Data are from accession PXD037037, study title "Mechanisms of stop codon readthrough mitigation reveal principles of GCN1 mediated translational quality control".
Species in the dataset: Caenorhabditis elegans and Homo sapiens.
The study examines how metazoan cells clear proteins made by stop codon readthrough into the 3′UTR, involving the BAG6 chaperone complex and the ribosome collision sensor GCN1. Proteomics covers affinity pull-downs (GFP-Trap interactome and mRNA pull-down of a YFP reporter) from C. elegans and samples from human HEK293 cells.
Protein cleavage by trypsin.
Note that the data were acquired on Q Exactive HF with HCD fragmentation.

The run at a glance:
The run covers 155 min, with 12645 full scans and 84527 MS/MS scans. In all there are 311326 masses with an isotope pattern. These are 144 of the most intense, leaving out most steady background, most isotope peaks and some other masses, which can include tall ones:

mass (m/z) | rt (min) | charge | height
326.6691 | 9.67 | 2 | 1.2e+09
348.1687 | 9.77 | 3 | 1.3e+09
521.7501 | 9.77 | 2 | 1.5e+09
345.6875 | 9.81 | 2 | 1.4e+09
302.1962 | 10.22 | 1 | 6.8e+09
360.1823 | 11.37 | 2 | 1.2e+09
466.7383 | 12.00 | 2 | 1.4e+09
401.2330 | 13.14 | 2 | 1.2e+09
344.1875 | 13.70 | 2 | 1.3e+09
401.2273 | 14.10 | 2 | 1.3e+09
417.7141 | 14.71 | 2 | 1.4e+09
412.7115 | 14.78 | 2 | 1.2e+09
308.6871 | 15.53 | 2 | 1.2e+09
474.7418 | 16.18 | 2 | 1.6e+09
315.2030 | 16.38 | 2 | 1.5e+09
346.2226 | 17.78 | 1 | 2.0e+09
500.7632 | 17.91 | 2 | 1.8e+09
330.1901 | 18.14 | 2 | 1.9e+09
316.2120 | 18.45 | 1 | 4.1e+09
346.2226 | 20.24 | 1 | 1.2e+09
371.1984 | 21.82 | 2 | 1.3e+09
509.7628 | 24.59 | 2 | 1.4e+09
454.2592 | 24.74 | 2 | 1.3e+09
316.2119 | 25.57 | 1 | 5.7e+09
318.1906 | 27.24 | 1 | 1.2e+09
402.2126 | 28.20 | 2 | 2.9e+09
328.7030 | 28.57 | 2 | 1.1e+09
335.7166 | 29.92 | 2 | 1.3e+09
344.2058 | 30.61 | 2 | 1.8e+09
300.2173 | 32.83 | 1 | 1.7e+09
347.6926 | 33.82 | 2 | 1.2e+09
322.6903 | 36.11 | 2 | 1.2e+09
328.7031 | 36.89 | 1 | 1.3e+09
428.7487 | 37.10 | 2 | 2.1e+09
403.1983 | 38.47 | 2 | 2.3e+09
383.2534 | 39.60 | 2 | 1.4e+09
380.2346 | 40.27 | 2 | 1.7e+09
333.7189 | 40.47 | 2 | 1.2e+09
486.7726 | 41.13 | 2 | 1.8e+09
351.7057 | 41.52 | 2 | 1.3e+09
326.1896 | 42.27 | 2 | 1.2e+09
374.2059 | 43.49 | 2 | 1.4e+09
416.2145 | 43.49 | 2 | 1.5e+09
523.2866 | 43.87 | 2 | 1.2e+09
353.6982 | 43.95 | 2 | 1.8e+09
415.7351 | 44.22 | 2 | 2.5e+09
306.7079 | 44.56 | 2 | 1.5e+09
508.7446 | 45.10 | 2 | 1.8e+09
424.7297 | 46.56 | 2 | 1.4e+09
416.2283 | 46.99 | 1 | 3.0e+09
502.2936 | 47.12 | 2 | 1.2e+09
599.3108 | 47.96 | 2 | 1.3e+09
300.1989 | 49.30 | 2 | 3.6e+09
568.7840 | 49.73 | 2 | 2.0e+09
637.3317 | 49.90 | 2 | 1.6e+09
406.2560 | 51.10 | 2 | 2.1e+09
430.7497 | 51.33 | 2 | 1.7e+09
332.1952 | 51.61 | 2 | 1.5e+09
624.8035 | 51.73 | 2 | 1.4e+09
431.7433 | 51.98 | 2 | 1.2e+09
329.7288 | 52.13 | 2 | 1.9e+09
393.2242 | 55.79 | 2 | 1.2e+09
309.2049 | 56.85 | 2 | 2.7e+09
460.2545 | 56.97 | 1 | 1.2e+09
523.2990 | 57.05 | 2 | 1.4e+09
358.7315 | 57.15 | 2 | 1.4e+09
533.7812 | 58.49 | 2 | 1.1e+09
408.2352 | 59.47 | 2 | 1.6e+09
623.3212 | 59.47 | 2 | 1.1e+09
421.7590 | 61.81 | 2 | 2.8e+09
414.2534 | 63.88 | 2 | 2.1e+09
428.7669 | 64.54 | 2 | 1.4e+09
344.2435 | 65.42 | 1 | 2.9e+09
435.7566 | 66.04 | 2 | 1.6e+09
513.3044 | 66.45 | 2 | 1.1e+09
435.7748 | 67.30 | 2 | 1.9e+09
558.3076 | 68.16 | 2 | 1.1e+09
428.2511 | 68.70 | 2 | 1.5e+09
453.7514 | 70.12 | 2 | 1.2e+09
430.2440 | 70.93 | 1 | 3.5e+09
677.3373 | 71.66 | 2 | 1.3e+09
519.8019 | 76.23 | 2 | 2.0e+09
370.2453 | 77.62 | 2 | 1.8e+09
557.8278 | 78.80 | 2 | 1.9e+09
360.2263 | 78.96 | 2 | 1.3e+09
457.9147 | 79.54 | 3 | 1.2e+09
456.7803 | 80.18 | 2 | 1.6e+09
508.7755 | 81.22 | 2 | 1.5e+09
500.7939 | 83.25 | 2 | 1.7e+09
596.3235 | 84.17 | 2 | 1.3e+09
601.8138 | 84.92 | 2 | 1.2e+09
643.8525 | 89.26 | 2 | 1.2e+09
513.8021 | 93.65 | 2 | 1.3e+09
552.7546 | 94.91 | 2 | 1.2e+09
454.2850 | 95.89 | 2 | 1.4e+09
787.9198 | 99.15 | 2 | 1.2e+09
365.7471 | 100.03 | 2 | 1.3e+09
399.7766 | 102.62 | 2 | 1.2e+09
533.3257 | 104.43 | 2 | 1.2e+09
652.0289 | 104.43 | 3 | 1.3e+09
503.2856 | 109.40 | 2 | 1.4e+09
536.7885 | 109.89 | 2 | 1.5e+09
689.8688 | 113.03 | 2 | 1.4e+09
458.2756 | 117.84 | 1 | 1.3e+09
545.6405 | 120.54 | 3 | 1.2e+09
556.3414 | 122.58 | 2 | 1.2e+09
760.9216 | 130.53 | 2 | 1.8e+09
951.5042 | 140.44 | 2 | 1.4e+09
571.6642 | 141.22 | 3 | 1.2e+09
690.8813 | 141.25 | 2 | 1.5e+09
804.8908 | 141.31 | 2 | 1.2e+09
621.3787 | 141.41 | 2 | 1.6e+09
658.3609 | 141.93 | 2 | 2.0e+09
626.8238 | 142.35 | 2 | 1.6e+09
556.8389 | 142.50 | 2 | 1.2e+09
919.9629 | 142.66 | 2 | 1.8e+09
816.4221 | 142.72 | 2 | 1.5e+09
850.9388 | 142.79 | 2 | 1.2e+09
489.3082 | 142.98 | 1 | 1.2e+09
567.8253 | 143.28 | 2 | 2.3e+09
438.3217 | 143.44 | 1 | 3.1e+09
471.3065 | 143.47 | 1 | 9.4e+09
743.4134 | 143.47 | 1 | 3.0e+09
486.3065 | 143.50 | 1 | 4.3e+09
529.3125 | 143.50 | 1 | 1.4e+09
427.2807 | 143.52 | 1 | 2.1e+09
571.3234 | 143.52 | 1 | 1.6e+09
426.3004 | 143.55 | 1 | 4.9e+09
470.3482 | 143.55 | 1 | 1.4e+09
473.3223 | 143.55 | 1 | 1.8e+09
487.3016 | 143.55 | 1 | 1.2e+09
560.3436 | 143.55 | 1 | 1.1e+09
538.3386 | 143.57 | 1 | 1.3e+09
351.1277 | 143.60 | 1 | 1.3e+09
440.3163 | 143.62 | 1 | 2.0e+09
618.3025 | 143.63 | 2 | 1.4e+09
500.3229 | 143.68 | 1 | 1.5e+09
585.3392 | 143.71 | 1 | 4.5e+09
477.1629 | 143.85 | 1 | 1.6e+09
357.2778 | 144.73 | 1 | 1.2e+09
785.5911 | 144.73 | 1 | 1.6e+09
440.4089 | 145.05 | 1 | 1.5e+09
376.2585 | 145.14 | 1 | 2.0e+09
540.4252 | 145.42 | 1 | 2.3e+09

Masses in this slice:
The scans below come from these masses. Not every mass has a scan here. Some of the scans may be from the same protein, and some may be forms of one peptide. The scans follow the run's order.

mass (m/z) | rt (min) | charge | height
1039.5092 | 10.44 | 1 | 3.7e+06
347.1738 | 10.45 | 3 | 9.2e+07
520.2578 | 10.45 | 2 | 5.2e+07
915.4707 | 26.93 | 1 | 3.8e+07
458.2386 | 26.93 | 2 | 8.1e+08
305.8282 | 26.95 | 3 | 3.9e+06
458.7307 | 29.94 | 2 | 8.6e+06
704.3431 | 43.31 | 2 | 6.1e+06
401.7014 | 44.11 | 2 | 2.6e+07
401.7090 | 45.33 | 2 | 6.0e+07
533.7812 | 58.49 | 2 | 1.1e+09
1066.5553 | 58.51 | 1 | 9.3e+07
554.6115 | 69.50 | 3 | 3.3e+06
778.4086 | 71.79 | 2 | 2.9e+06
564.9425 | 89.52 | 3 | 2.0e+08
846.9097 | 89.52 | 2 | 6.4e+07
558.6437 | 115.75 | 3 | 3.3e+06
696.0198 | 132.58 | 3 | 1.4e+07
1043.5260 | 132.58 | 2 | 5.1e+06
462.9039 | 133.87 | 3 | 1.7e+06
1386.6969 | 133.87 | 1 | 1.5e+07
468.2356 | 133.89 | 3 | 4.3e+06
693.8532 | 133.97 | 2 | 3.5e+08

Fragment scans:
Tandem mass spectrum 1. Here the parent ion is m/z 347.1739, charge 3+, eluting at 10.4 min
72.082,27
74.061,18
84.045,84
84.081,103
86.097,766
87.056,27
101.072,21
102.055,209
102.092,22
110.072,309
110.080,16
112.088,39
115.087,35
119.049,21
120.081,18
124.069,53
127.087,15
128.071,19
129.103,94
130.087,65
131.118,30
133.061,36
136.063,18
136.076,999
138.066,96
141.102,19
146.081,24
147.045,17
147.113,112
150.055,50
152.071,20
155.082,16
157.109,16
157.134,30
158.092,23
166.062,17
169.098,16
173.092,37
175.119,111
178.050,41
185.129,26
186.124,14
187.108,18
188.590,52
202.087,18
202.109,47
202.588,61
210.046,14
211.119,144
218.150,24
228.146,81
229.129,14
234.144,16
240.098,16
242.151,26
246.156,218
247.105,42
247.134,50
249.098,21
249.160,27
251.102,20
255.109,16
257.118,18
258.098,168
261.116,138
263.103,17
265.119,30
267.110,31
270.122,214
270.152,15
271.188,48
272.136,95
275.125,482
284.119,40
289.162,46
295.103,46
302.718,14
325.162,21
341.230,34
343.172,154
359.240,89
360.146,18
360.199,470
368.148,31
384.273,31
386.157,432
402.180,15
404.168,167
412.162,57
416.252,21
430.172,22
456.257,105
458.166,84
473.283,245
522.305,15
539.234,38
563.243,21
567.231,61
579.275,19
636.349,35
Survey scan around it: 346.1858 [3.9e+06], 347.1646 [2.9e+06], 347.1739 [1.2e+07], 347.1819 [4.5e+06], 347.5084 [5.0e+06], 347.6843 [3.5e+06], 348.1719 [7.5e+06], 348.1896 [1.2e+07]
Candidate: HHEYLARN [0.99]
From: Small ribosomal subunit protein uS5 (rps-2, P51403)
Ion assignments: y1 +N (133.061) | y2 +R (289.162) | y3 +A (360.199) | y4 +L (473.283) | y5 +Y (636.349) | b2 +HH (275.125) | b2^2 (138.066) | b3 +E (404.168) | b3^2 (202.588) | b4 +Y (567.231) | b4^2 (284.119) | y2-17 (272.136) | y3-17 (343.172) | y4-17 (456.257) | b2-18 (257.118) | b3-18 (386.157) | a4 (539.234) | internal LA-28 (157.134) | internal LA (185.129) | internal AR (228.146) | internal HE-18 (249.098) | internal HE (267.110) | internal LAR (341.230) | internal HEY-18 (412.162) | internal HEY (430.172) | imm(E-18) (84.045) | imm(L/I) (86.097) | imm(N) (87.056) | imm(E) (102.055) | imm(H) (110.072) | imm(R-17) (112.088) | imm(Y) (136.076)

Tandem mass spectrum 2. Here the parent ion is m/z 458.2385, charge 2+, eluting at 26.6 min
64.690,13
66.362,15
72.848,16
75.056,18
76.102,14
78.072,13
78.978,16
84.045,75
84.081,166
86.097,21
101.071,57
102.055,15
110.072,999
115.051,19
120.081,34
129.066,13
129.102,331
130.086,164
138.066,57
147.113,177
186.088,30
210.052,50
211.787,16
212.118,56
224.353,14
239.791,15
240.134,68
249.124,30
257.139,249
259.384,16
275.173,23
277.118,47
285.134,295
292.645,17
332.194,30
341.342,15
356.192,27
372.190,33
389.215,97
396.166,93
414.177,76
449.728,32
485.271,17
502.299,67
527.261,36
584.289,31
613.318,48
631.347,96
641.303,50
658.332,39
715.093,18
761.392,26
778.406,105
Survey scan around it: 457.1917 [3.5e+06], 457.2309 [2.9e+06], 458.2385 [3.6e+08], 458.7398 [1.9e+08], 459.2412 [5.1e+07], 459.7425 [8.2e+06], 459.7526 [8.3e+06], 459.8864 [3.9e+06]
Candidate: HFELGGQK [0.99]
From: Large ribosomal subunit protein eL42 (rpl-36A, P48166)
Ion assignments: y1 +K (147.113) | y2 +Q (275.173) | y3 +G (332.194) | y4 +G (389.215) | y5 +L (502.299) | y6 +E (631.347) | y7 +F (778.406) | b2 +HF (285.134) | b3 +E (414.177) | b4 +L (527.261) | b5 +G (584.289) | b5^2 (292.645) | b6 +G (641.303) | y1-18 (129.102) | y1-17 (130.086) | y4-17 (372.190) | y5-17 (485.271) | y7-17 (761.392) | b3-18 (396.166) | a2 (257.139) | parent-17^2 (449.728) | internal GG (115.051) | internal GQ (186.088) | internal FE-28 (249.124) | internal FE (277.118) | internal LGGQ (356.192) | imm(E-18) (84.045) | imm(K-17) (84.081) | imm(L/I) (86.097) | imm(Q) (101.071) | imm(E) (102.055) | imm(H) (110.072) | imm(F) (120.081)

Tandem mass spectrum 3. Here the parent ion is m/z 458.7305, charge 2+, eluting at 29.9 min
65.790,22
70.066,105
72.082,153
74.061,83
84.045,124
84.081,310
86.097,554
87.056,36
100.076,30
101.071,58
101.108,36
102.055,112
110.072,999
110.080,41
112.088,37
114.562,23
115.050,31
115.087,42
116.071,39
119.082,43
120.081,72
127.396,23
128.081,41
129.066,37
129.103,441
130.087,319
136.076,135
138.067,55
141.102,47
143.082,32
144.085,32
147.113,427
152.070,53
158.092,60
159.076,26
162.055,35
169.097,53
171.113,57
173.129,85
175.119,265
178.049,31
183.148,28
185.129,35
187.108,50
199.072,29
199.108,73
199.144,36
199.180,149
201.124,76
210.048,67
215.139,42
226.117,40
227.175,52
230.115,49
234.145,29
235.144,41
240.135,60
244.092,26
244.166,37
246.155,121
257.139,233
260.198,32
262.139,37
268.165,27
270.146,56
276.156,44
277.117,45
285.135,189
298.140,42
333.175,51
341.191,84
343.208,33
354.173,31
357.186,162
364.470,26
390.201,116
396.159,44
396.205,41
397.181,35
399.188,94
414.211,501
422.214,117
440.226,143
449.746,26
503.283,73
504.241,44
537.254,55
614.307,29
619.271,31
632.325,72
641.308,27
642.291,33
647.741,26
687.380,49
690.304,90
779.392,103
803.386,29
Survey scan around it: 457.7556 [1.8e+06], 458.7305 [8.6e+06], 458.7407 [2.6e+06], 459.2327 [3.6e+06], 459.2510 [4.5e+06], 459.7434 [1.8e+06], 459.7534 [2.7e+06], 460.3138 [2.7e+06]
Compared with scan 2, this peptide measures about 0.98 Da heavier. Recurring here: that scan's b2, b6 and y1. Shifted by that mass: scan 2's y2 to 276.156, y3 to 333.175, y4 to 390.201, y5 to 503.283, y6 to 632.325.
Candidate: HFELGGQ[Deamidated]K [0.99]
From: Large ribosomal subunit protein eL42 (rpl-36A, P48166)
Ion assignments: y1 +K (147.113) | y2 +Q[Deamidated] (276.156) | y3 +G (333.175) | y4 +G (390.201) | y5 +L (503.283) | y6 +E (632.325) | y7 +F (779.392) | b2 +HF (285.135) | b6 (641.308) | y1-18 (129.103) | y1-17 (130.087) | a2 (257.139) | internal GGQ[Deamidated] (244.092) | imm(E-18) (84.045) | imm(K-17) (84.081) | imm(L/I) (86.097) | imm(K) (101.108) | imm(E) (102.055) | imm(H) (110.072) | imm(F) (120.081)

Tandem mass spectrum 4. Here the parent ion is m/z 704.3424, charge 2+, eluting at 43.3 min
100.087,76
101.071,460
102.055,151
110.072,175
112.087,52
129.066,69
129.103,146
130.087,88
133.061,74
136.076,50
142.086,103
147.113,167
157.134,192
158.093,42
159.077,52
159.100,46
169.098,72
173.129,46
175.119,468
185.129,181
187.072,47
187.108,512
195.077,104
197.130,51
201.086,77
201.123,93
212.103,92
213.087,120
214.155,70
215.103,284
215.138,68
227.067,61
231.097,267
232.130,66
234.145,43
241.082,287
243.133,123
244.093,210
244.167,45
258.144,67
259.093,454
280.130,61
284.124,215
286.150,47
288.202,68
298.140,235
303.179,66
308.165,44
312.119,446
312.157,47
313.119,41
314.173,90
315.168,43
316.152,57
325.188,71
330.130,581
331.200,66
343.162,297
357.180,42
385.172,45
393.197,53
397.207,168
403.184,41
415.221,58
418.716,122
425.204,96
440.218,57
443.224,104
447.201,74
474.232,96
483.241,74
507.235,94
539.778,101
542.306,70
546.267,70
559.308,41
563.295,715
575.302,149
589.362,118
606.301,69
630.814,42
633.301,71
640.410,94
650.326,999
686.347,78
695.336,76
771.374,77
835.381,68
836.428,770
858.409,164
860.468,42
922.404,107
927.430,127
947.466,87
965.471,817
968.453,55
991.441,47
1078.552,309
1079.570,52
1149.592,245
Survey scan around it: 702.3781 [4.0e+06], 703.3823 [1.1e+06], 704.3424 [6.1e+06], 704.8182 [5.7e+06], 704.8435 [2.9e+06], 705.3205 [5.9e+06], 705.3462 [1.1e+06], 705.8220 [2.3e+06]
Candidate: EEALEK[Carboxymethyl]SPYQR [0.75]
From: Small ribosomal subunit protein uS5 (rps-2, P51403), if the peptide is right
Ion assignments: y1 +R (175.119) | y2 +Q (303.179) | y4 +PY (563.295) | y5 +S (650.326) | y6 +K[Carboxymethyl] (836.428) | y6^2 (418.716) | y7 +E (965.471) | y7^2 (483.241) | y8 +L (1078.552) | y8^2 (539.778) | y9 +A (1149.592) | y9^2 (575.302) | b2 +EE (259.093) | b3 +A (330.130) | y1-17 (158.093) | y2-17 (286.150) | y4-17 (546.267) | y5-17 (633.301) | y7-18 (947.466) | y7-18^2 (474.232) | y10-18^2 (630.814) | b2-18 (241.082) | b3-18 (312.119) | b4-18 (425.204) | a1 (102.055) | a2 (231.097) | parent-18^2 (695.336) | internal AL-28 (157.134) | internal AL (185.129) | internal EA (201.086) | internal LE-28 (215.138) | internal LE (243.133) | internal EK[Carboxymethyl]-18 (298.140) | internal EAL (314.173) | internal EK[Carboxymethyl] (316.152) | internal EK[Carboxymethyl]S-18 (385.172) | internal EK[Carboxymethyl]S (403.184) | imm(Q) (101.071) | imm(R-17) (112.087) | imm(Y) (136.076)

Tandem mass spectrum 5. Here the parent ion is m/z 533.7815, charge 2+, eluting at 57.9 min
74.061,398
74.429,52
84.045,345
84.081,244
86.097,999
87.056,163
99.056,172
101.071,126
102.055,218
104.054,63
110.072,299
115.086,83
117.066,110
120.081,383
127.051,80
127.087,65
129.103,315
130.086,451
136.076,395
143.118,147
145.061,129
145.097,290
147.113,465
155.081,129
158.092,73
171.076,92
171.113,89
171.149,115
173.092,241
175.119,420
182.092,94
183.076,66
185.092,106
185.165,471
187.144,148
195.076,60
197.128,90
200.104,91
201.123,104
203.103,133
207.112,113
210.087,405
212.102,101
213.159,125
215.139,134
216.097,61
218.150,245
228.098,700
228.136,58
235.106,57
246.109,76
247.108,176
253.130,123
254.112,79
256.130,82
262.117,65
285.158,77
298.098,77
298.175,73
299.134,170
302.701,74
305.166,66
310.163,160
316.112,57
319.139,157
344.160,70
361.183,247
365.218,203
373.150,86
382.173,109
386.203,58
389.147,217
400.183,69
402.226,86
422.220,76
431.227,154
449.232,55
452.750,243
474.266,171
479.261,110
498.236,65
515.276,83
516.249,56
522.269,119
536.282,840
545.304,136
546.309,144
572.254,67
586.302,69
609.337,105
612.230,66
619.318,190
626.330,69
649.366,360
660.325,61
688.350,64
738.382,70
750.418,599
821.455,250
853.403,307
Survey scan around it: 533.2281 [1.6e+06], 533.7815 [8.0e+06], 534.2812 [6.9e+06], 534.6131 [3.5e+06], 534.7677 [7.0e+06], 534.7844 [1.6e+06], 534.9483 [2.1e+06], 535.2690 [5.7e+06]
Candidate: GSTATLGNFAK [0.99]
From: Small ribosomal subunit protein uS5 (rps-2, P51403)
Ion assignments: y1 +K (147.113) | y2 +A (218.150) | y3 +F (365.218) | y4 +N (479.261) | y5 +G (536.282) | y6 +L (649.366) | y7 +T (750.418) | y8 +A (821.455) | b2 +GS (145.061) | b3 +T (246.109) | y1-18 (129.103) | y1-17 (130.086) | y2-17 (201.123) | y8-18^2 (402.226) | y9-18^2 (452.750) | b2-18 (127.051) | b3-18 (228.098) | b4-18 (299.134) | b5-18 (400.183) | a2 (117.066) | internal LGN (285.158) | internal GNF (319.139) | internal TLGN (386.203) | imm(T) (74.061) | imm(K-17) (84.081) | imm(L/I) (86.097) | imm(N) (87.056) | imm(F) (120.081)

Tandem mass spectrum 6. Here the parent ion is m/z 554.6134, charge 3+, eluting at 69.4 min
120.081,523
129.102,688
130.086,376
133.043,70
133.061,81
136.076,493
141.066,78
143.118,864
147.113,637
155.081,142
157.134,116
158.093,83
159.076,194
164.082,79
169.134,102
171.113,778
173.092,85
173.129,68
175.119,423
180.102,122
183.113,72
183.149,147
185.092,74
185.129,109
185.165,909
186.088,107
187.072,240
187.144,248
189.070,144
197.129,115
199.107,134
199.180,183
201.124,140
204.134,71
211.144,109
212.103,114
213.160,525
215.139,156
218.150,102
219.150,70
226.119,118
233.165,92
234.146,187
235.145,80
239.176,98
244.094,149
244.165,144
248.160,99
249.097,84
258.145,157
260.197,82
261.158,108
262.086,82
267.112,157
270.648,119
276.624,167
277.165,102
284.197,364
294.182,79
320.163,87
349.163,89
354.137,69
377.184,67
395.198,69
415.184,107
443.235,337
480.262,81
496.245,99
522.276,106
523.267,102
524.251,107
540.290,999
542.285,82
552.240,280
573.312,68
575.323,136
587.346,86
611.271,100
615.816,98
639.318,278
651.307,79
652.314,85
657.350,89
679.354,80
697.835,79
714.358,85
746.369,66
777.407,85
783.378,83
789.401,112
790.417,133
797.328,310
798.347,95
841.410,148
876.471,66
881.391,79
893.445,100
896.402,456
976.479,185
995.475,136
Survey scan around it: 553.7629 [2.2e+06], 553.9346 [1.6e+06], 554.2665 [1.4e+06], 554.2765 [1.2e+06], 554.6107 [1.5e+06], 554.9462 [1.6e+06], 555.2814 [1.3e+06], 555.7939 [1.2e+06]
Candidate: AVPTSEHVTTPFM[Oxidation]TK [0.99]
From: Probable DNA-directed RNA polymerases I, II, and III subunit RPABC2 (rpb-6, Q17684)
Ion assignments: y1 +K (147.113) | y2 +T (248.160) | y3 +M[Oxidation] (395.198) | y5 +PF (639.318) | y5^2 (320.163) | y7 +TT (841.410) | y12^2 (697.835) | b2 +AV (171.113) | y1-18 (129.102) | y1-17 (130.086) | y3-18 (377.184) | y4-18 (524.251) | y5-64 (575.323) | a2 (143.118) | internal PTSE (415.184) | internal PTSEH (552.240) | internal PTSEHV (651.307) | imm(F) (120.081)
Likely also present: IVVGEDFDSK (2+, m/z 554.78): b2 (213.160) | y2 (234.146) | y5 (611.271) | y7 (797.328) | y8 (896.402) | y9 (995.475)

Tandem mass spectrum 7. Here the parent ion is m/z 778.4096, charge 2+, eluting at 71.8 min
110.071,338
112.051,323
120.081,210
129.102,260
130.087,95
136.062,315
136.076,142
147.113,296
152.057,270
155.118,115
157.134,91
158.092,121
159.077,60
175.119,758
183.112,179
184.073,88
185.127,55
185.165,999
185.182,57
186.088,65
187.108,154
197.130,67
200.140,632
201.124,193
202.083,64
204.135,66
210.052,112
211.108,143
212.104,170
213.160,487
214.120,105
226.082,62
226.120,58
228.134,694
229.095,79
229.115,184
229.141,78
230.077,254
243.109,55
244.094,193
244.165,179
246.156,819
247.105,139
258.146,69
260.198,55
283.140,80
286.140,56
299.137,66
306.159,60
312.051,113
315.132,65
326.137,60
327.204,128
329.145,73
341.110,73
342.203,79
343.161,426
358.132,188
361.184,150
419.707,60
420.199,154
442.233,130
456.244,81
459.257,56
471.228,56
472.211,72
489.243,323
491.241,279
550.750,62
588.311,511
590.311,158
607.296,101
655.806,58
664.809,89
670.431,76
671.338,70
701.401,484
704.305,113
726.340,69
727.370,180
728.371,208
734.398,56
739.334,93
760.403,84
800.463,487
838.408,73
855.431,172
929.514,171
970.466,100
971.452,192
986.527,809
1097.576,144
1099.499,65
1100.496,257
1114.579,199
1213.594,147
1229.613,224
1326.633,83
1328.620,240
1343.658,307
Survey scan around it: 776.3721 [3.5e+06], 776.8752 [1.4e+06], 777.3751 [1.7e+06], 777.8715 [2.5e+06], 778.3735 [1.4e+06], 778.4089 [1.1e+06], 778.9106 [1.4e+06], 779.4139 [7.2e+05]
Candidate: IVNDQGEVIVQDAR [0.99]
From: protein-disulfide reductase (nxnr-1, Q9N3H9)
Ion assignments: y1 +R (175.119) | y2 +A (246.156) | y3 +D (361.184) | y4 +Q (489.243) | y5 +V (588.311) | y6 +I (701.401) | y7 +V (800.463) | y8 +E (929.514) | y9 +G (986.527) | y10 +Q (1114.579) | y11 +D (1229.613) | y12 +N (1343.658) | b2 +IV (213.160) | b3 +N (327.204) | b4 +D (442.233) | b8 (855.431) | y1-17 (158.092) | y4-18 (471.228) | y4-17 (472.211) | y12-17 (1326.633) | b7-17 (739.334) | a2 (185.165) | internal QG (186.088) | internal ND-28 (202.083) | internal VN (214.120) | internal ND (230.077) | internal DQ (244.094) | internal GEV (286.140) | internal QGE (315.132) | internal VND (329.145) | internal EVI (342.203)
Likely also present: NLDIEDQHVANMR (2+, m/z 777.87): b2 (228.134) | y2 (306.159) | b3 (343.161) | b4 (456.244) | y4 (491.241) | y5 (590.311) | y6 (727.370) | y9 (1099.499)

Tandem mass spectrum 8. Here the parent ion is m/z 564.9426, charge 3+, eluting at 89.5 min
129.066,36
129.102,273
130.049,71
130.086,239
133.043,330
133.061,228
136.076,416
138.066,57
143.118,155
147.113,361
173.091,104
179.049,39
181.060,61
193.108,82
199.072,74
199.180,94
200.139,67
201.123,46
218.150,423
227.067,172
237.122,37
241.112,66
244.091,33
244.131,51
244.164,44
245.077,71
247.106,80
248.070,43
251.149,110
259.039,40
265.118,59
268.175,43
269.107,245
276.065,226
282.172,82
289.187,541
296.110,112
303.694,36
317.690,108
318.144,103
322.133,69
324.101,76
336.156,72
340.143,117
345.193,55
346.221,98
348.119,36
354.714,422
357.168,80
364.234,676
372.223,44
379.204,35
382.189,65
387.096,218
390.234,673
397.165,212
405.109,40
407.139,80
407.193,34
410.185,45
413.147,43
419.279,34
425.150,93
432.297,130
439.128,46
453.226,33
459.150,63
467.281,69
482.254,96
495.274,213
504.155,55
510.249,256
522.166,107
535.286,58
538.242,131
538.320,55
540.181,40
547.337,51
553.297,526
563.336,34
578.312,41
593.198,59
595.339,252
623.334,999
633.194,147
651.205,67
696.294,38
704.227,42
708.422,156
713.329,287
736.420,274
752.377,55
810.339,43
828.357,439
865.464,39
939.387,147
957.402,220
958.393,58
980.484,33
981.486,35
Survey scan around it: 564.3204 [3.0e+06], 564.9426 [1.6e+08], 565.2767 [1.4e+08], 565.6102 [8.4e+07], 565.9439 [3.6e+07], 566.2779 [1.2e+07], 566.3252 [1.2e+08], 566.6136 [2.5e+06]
Candidate: LLHMAGIEDC[Carbamidomethyl]YTAAK [0.99]
From: Small ribosomal subunit protein uS5 (rps-2, P51403)
Ion assignments: y1 +K (147.113) | y2 +A (218.150) | y3 +A (289.187) | y4 +T (390.234) | y5 +Y (553.297) | y6 +C[Carbamidomethyl] (713.329) | y6^2 (357.168) | y7 +D (828.357) | y8 +E (957.402) | b3 +LLH (364.234) | b4 +M (495.274) | b6 +AG (623.334) | b7 +I (736.420) | b8 +E (865.464) | b9 +D (980.484) | y1-18 (129.102) | y1-17 (130.086) | y2-18 (200.139) | y2-17 (201.123) | y4-18 (372.223) | y5-18 (535.286) | y7-18 (810.339) | y8-18 (939.387) | b3-18 (346.221) | a2 (199.180) | a4 (467.281) | a6 (595.339) | a7 (708.422) | internal AG (129.066) | internal TA (173.091) | internal ED-18 (227.067) | internal YT-28 (237.122) | internal HM-28 (241.112) | internal TAA (244.131) | internal ED (245.077) | internal YT-18 (247.106) | internal DC[Carbamidomethyl]-28 (248.070) | internal LH (251.149) | internal YT (265.118) | internal HM (269.107) | internal DC[Carbamidomethyl] (276.065) | internal YTA-18 (318.144) | internal C[Carbamidomethyl]Y (324.101) | internal YTA (336.156) | internal HMA (340.143) | internal LHM (382.189) | internal EDC[Carbamidomethyl]-18 (387.096) | internal HMAG (397.165) | internal EDC[Carbamidomethyl] (405.109) | internal C[Carbamidomethyl]YT-18 (407.139) | internal YTAA (407.193) | internal C[Carbamidomethyl]YT (425.150) | internal DC[Carbamidomethyl]Y (439.128) | internal LHMA (453.226) | imm(C(cam)) (133.043) | imm(Y) (136.076) | b9 13C (981.486)

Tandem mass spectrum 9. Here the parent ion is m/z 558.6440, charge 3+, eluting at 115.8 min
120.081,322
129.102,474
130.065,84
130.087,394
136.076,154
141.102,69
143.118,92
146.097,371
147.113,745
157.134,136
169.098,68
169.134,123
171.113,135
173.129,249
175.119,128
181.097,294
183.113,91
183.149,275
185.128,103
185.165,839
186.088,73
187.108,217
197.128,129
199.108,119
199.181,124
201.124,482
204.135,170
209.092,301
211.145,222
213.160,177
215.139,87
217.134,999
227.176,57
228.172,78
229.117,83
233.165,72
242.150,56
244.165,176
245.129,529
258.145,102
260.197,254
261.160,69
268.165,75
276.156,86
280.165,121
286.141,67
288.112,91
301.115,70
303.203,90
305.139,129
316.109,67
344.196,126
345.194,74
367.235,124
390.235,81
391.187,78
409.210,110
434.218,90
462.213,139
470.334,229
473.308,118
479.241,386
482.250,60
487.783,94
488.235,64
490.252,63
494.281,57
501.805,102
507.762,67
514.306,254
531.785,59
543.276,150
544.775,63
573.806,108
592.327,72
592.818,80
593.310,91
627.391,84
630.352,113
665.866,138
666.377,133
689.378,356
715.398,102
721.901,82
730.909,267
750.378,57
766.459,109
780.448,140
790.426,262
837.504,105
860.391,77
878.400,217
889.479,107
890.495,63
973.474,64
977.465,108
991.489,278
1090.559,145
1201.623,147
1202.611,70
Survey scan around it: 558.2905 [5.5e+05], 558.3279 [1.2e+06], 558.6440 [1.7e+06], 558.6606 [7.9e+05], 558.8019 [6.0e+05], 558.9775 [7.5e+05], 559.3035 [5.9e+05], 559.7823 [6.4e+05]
Candidate: [Delta:H(2)C(2)]-AFVAIGDHAGHVGLGVK [0.80]
From: Small ribosomal subunit protein uS5 (rps-2, P51403), if the peptide is right
Ion assignments: y1 +K (147.113) | y3 +GV (303.203) | y5 +GL (473.308) | y8 +GHV (766.459) | y9 +A (837.504) | y10^2 +H (487.783) | y12^2 +GD (573.806) | y13^2 +I (630.352) | y14^2 +A (665.866) | y15^2 +V (715.398) | b2 +[Delta:H(2)C(2)]-AF (245.129) | b3 +V (344.196) | b12 (1201.623) | y1-18 (129.102) | y1-17 (130.087) | y2-18 (228.172) | a2 (217.134) | internal AIG (242.150) | internal IGD (286.141) | imm(F) (120.081)

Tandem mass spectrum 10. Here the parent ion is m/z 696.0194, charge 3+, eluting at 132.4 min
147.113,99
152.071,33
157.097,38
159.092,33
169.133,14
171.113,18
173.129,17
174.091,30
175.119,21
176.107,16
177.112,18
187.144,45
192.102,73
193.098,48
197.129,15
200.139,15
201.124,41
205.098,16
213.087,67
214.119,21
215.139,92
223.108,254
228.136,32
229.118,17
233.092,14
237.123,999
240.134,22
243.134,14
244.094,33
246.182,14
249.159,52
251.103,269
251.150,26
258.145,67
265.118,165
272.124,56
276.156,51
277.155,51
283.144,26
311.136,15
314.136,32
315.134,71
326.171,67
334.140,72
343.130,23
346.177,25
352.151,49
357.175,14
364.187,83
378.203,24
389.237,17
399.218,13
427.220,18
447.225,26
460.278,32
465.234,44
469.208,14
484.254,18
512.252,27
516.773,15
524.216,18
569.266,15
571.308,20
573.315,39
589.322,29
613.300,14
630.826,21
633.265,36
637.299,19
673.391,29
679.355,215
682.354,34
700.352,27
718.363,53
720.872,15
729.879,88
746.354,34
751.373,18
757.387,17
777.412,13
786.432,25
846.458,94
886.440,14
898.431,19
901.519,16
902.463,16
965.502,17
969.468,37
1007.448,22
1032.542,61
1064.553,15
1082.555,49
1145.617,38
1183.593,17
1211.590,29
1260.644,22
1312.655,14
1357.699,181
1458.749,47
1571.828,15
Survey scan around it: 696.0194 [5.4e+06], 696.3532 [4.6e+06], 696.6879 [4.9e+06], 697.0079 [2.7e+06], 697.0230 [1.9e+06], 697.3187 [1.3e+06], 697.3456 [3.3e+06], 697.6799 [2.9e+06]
Candidate: TYSYLTPDLWKEEALEK [0.99]
From: Small ribosomal subunit protein uS5 (rps-2, P51403)
Ion assignments: y1 +K (147.113) | y2 +E (276.156) | y3 +L (389.237) | y4 +A (460.278) | y5 +E (589.322) | y6 +E (718.363) | y7 +K (846.458) | y8 +W (1032.542) | y8^2 (516.773) | y9 +L (1145.617) | y9^2 (573.315) | y10 +D (1260.644) | y10^2 (630.826) | y11 +P (1357.699) | y11^2 (679.355) | y12 +T (1458.749) | y12^2 (729.879) | y13 +L (1571.828) | b2 +TY (265.118) | b3 +S (352.151) | y2-18 (258.145) | y5-18 (571.308) | y6-18 (700.352) | y12-18^2 (720.872) | y13-18^2 (777.412) | y15-18^2 (902.463) | b3-18 (334.140) | a2 (237.123) | internal LT-28 (187.144) | internal LT-18 (197.129) | internal DL-28 (201.124) | internal PD (213.087) | internal LT (215.139) | internal YS-28 (223.108) | internal DL (229.118) | internal YS-18 (233.092) | internal LE (243.134) | internal YL-28 (249.159) | internal YS (251.103) | internal YL (277.155) | internal TPD (314.136) | internal PDL (326.171) | internal SYL-18 (346.177) | internal SYL (364.187) | internal YLT (378.203) | internal LTPD (427.220) | internal SYLT (465.234) | internal PDLW (512.252) | imm(W) (159.092)

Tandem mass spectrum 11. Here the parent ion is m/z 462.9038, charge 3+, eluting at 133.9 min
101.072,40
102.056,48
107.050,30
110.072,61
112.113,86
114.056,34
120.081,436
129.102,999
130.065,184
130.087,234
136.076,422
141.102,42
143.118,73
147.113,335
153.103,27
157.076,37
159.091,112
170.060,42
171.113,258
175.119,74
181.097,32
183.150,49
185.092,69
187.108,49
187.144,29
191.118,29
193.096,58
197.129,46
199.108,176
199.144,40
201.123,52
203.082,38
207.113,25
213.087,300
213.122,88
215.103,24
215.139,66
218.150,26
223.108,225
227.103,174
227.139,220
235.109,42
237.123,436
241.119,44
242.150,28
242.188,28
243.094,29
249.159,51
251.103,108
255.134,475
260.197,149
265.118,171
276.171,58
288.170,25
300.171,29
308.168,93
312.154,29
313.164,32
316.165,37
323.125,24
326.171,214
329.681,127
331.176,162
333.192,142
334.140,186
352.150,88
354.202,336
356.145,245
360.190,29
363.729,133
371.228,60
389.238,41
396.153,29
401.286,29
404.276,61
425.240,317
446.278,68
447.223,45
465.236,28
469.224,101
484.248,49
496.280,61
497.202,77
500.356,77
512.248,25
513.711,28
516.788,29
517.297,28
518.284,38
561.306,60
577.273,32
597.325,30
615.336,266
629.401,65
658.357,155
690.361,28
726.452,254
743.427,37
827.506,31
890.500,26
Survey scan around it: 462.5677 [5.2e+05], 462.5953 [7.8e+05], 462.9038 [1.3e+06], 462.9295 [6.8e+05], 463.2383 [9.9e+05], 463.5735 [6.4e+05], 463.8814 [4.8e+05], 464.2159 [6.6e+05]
Against scan 10, this peptide measures about 699.35 Da lighter. Shared peaks include scan 10's b2, b3 and y1. Shifted by that mass, divided by the ion's charge: scan 10's y8 to 333.192 (y2 here), y9 to 446.278 (y3 here), y10 to 561.306 (y4 here), y11 to 658.357 (y5 here), y11^2 to 329.681 (y5^2 here).
Candidate: TYSYLTPDLWK [0.99]
From: Small ribosomal subunit protein uS5 (rps-2, P51403) (or a close relative)
Ion assignments: y1 +K (147.113) | y2 +W (333.192) | y3 +L (446.278) | y4 +D (561.306) | y5 +P (658.357) | y5^2 (329.681) | y8^2 +YLT (518.284) | b2 +TY (265.118) | b3 +S (352.150) | y1-18 (129.102) | y1-17 (130.087) | y2-17 (316.165) | b3-18 (334.140) | b4-18 (497.202) | a2 (237.123) | internal PDL (326.171) | internal SYLT (465.236) | internal PDLW (512.248) | imm(Y) (136.076) | imm(W) (159.091)

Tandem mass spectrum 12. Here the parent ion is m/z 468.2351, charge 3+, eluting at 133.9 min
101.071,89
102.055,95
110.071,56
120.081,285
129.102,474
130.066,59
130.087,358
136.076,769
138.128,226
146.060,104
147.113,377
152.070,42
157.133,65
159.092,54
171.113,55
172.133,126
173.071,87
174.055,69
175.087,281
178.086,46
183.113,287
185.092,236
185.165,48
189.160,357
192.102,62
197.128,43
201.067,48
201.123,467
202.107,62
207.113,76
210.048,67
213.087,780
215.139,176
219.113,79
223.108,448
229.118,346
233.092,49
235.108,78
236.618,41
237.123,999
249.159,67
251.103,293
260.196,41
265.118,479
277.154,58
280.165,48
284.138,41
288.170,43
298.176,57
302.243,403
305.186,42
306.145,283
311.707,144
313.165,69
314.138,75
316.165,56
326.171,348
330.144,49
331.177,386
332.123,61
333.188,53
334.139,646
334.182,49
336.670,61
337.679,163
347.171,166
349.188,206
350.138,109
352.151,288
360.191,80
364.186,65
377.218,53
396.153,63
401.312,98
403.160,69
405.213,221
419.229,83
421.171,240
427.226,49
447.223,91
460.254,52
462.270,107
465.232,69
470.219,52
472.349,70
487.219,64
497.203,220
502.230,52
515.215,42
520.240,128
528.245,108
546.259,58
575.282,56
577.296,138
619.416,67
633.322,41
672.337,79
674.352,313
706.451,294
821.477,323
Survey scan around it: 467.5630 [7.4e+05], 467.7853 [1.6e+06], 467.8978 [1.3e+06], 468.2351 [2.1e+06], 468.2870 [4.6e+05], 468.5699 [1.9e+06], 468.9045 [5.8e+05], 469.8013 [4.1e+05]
Against scan 11, the neutral mass is about 15.99 Da heavier. Shared peaks include that scan's b2, b3 and y1. Shifted by that mass, divided by the ion's charge: scan 11's y2 to 349.188, y3 to 462.270, y4 to 577.296, y5 to 674.352, y5^2 to 337.679.
Candidate: TYSYLTPDLW[Oxidation]K [0.75]
From: Small ribosomal subunit protein uS5 (rps-2, P51403) (or a close relative), if the peptide is right
Ion assignments: y1 +K (147.113) | y2 +W[Oxidation] (349.188) | y3 +L (462.270) | y4 +D (577.296) | y5 +P (674.352) | y5^2 (337.679) | b2 +TY (265.118) | b3 +S (352.151) | b4 +Y (515.215) | y1-18 (129.102) | y1-17 (130.087) | y2-18 (331.177) | b3-18 (334.139) | b4-18 (497.203) | a2 (237.123) | a4 (487.219) | internal PDL (326.171) | internal SYL (364.186) | internal SYLT (465.232) | internal PDLW[Oxidation] (528.245) | imm(Y) (136.076) | imm(W) (159.092)

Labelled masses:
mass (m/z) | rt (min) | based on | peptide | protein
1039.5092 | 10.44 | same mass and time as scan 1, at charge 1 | HHEYLARN | rps-2
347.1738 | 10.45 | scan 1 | HHEYLARN | rps-2
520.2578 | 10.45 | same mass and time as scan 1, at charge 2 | HHEYLARN | rps-2
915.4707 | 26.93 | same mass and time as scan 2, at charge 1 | HFELGGQK | rpl-36A
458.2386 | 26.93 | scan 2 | HFELGGQK | rpl-36A
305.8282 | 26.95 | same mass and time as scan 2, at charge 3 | HFELGGQK | rpl-36A
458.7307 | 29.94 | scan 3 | HFELGGQ[Deamidated]K | rpl-36A
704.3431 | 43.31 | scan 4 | EEALEK[Carboxymethyl]SPYQR (uncertain) | rps-2, if the peptide is right
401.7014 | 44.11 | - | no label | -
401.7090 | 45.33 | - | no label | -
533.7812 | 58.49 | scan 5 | GSTATLGNFAK | rps-2
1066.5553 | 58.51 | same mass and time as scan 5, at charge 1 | GSTATLGNFAK | rps-2
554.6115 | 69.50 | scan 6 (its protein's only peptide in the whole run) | AVPTSEHVTTPFM[Oxidation]TK | rpb-6 (rests on one peptide)
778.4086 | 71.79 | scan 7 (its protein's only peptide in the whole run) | IVNDQGEVIVQDAR | nxnr-1 (rests on one peptide)
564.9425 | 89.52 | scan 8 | LLHMAGIEDC[Carbamidomethyl]YTAAK | rps-2
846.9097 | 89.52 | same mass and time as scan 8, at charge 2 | LLHMAGIEDC[Carbamidomethyl]YTAAK | rps-2
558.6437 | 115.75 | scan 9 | [Delta:H(2)C(2)]-AFVAIGDHAGHVGLGVK (uncertain) | rps-2, if the peptide is right
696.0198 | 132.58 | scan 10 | TYSYLTPDLWKEEALEK | rps-2
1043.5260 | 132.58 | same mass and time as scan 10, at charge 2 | TYSYLTPDLWKEEALEK | rps-2
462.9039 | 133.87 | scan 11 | TYSYLTPDLWK | rps-2 (or a close relative)
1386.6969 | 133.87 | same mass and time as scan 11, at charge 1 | TYSYLTPDLWK | rps-2 (or a close relative)
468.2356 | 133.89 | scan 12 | TYSYLTPDLW[Oxidation]K (uncertain) | rps-2 (or a close relative), if the peptide is right
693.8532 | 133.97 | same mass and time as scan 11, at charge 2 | TYSYLTPDLWK | rps-2 (or a close relative)

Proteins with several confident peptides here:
- Scans 1, 5, 8, 10 and 11: 5 peptides of Small ribosomal subunit protein uS5 (rps-2, P51403). These scans cover residues 209-234, 243-259 and 265-272 of its 272 residues. 1 of the peptides could also come from a close relative. Scans 4, 9 and 12 may belong here too.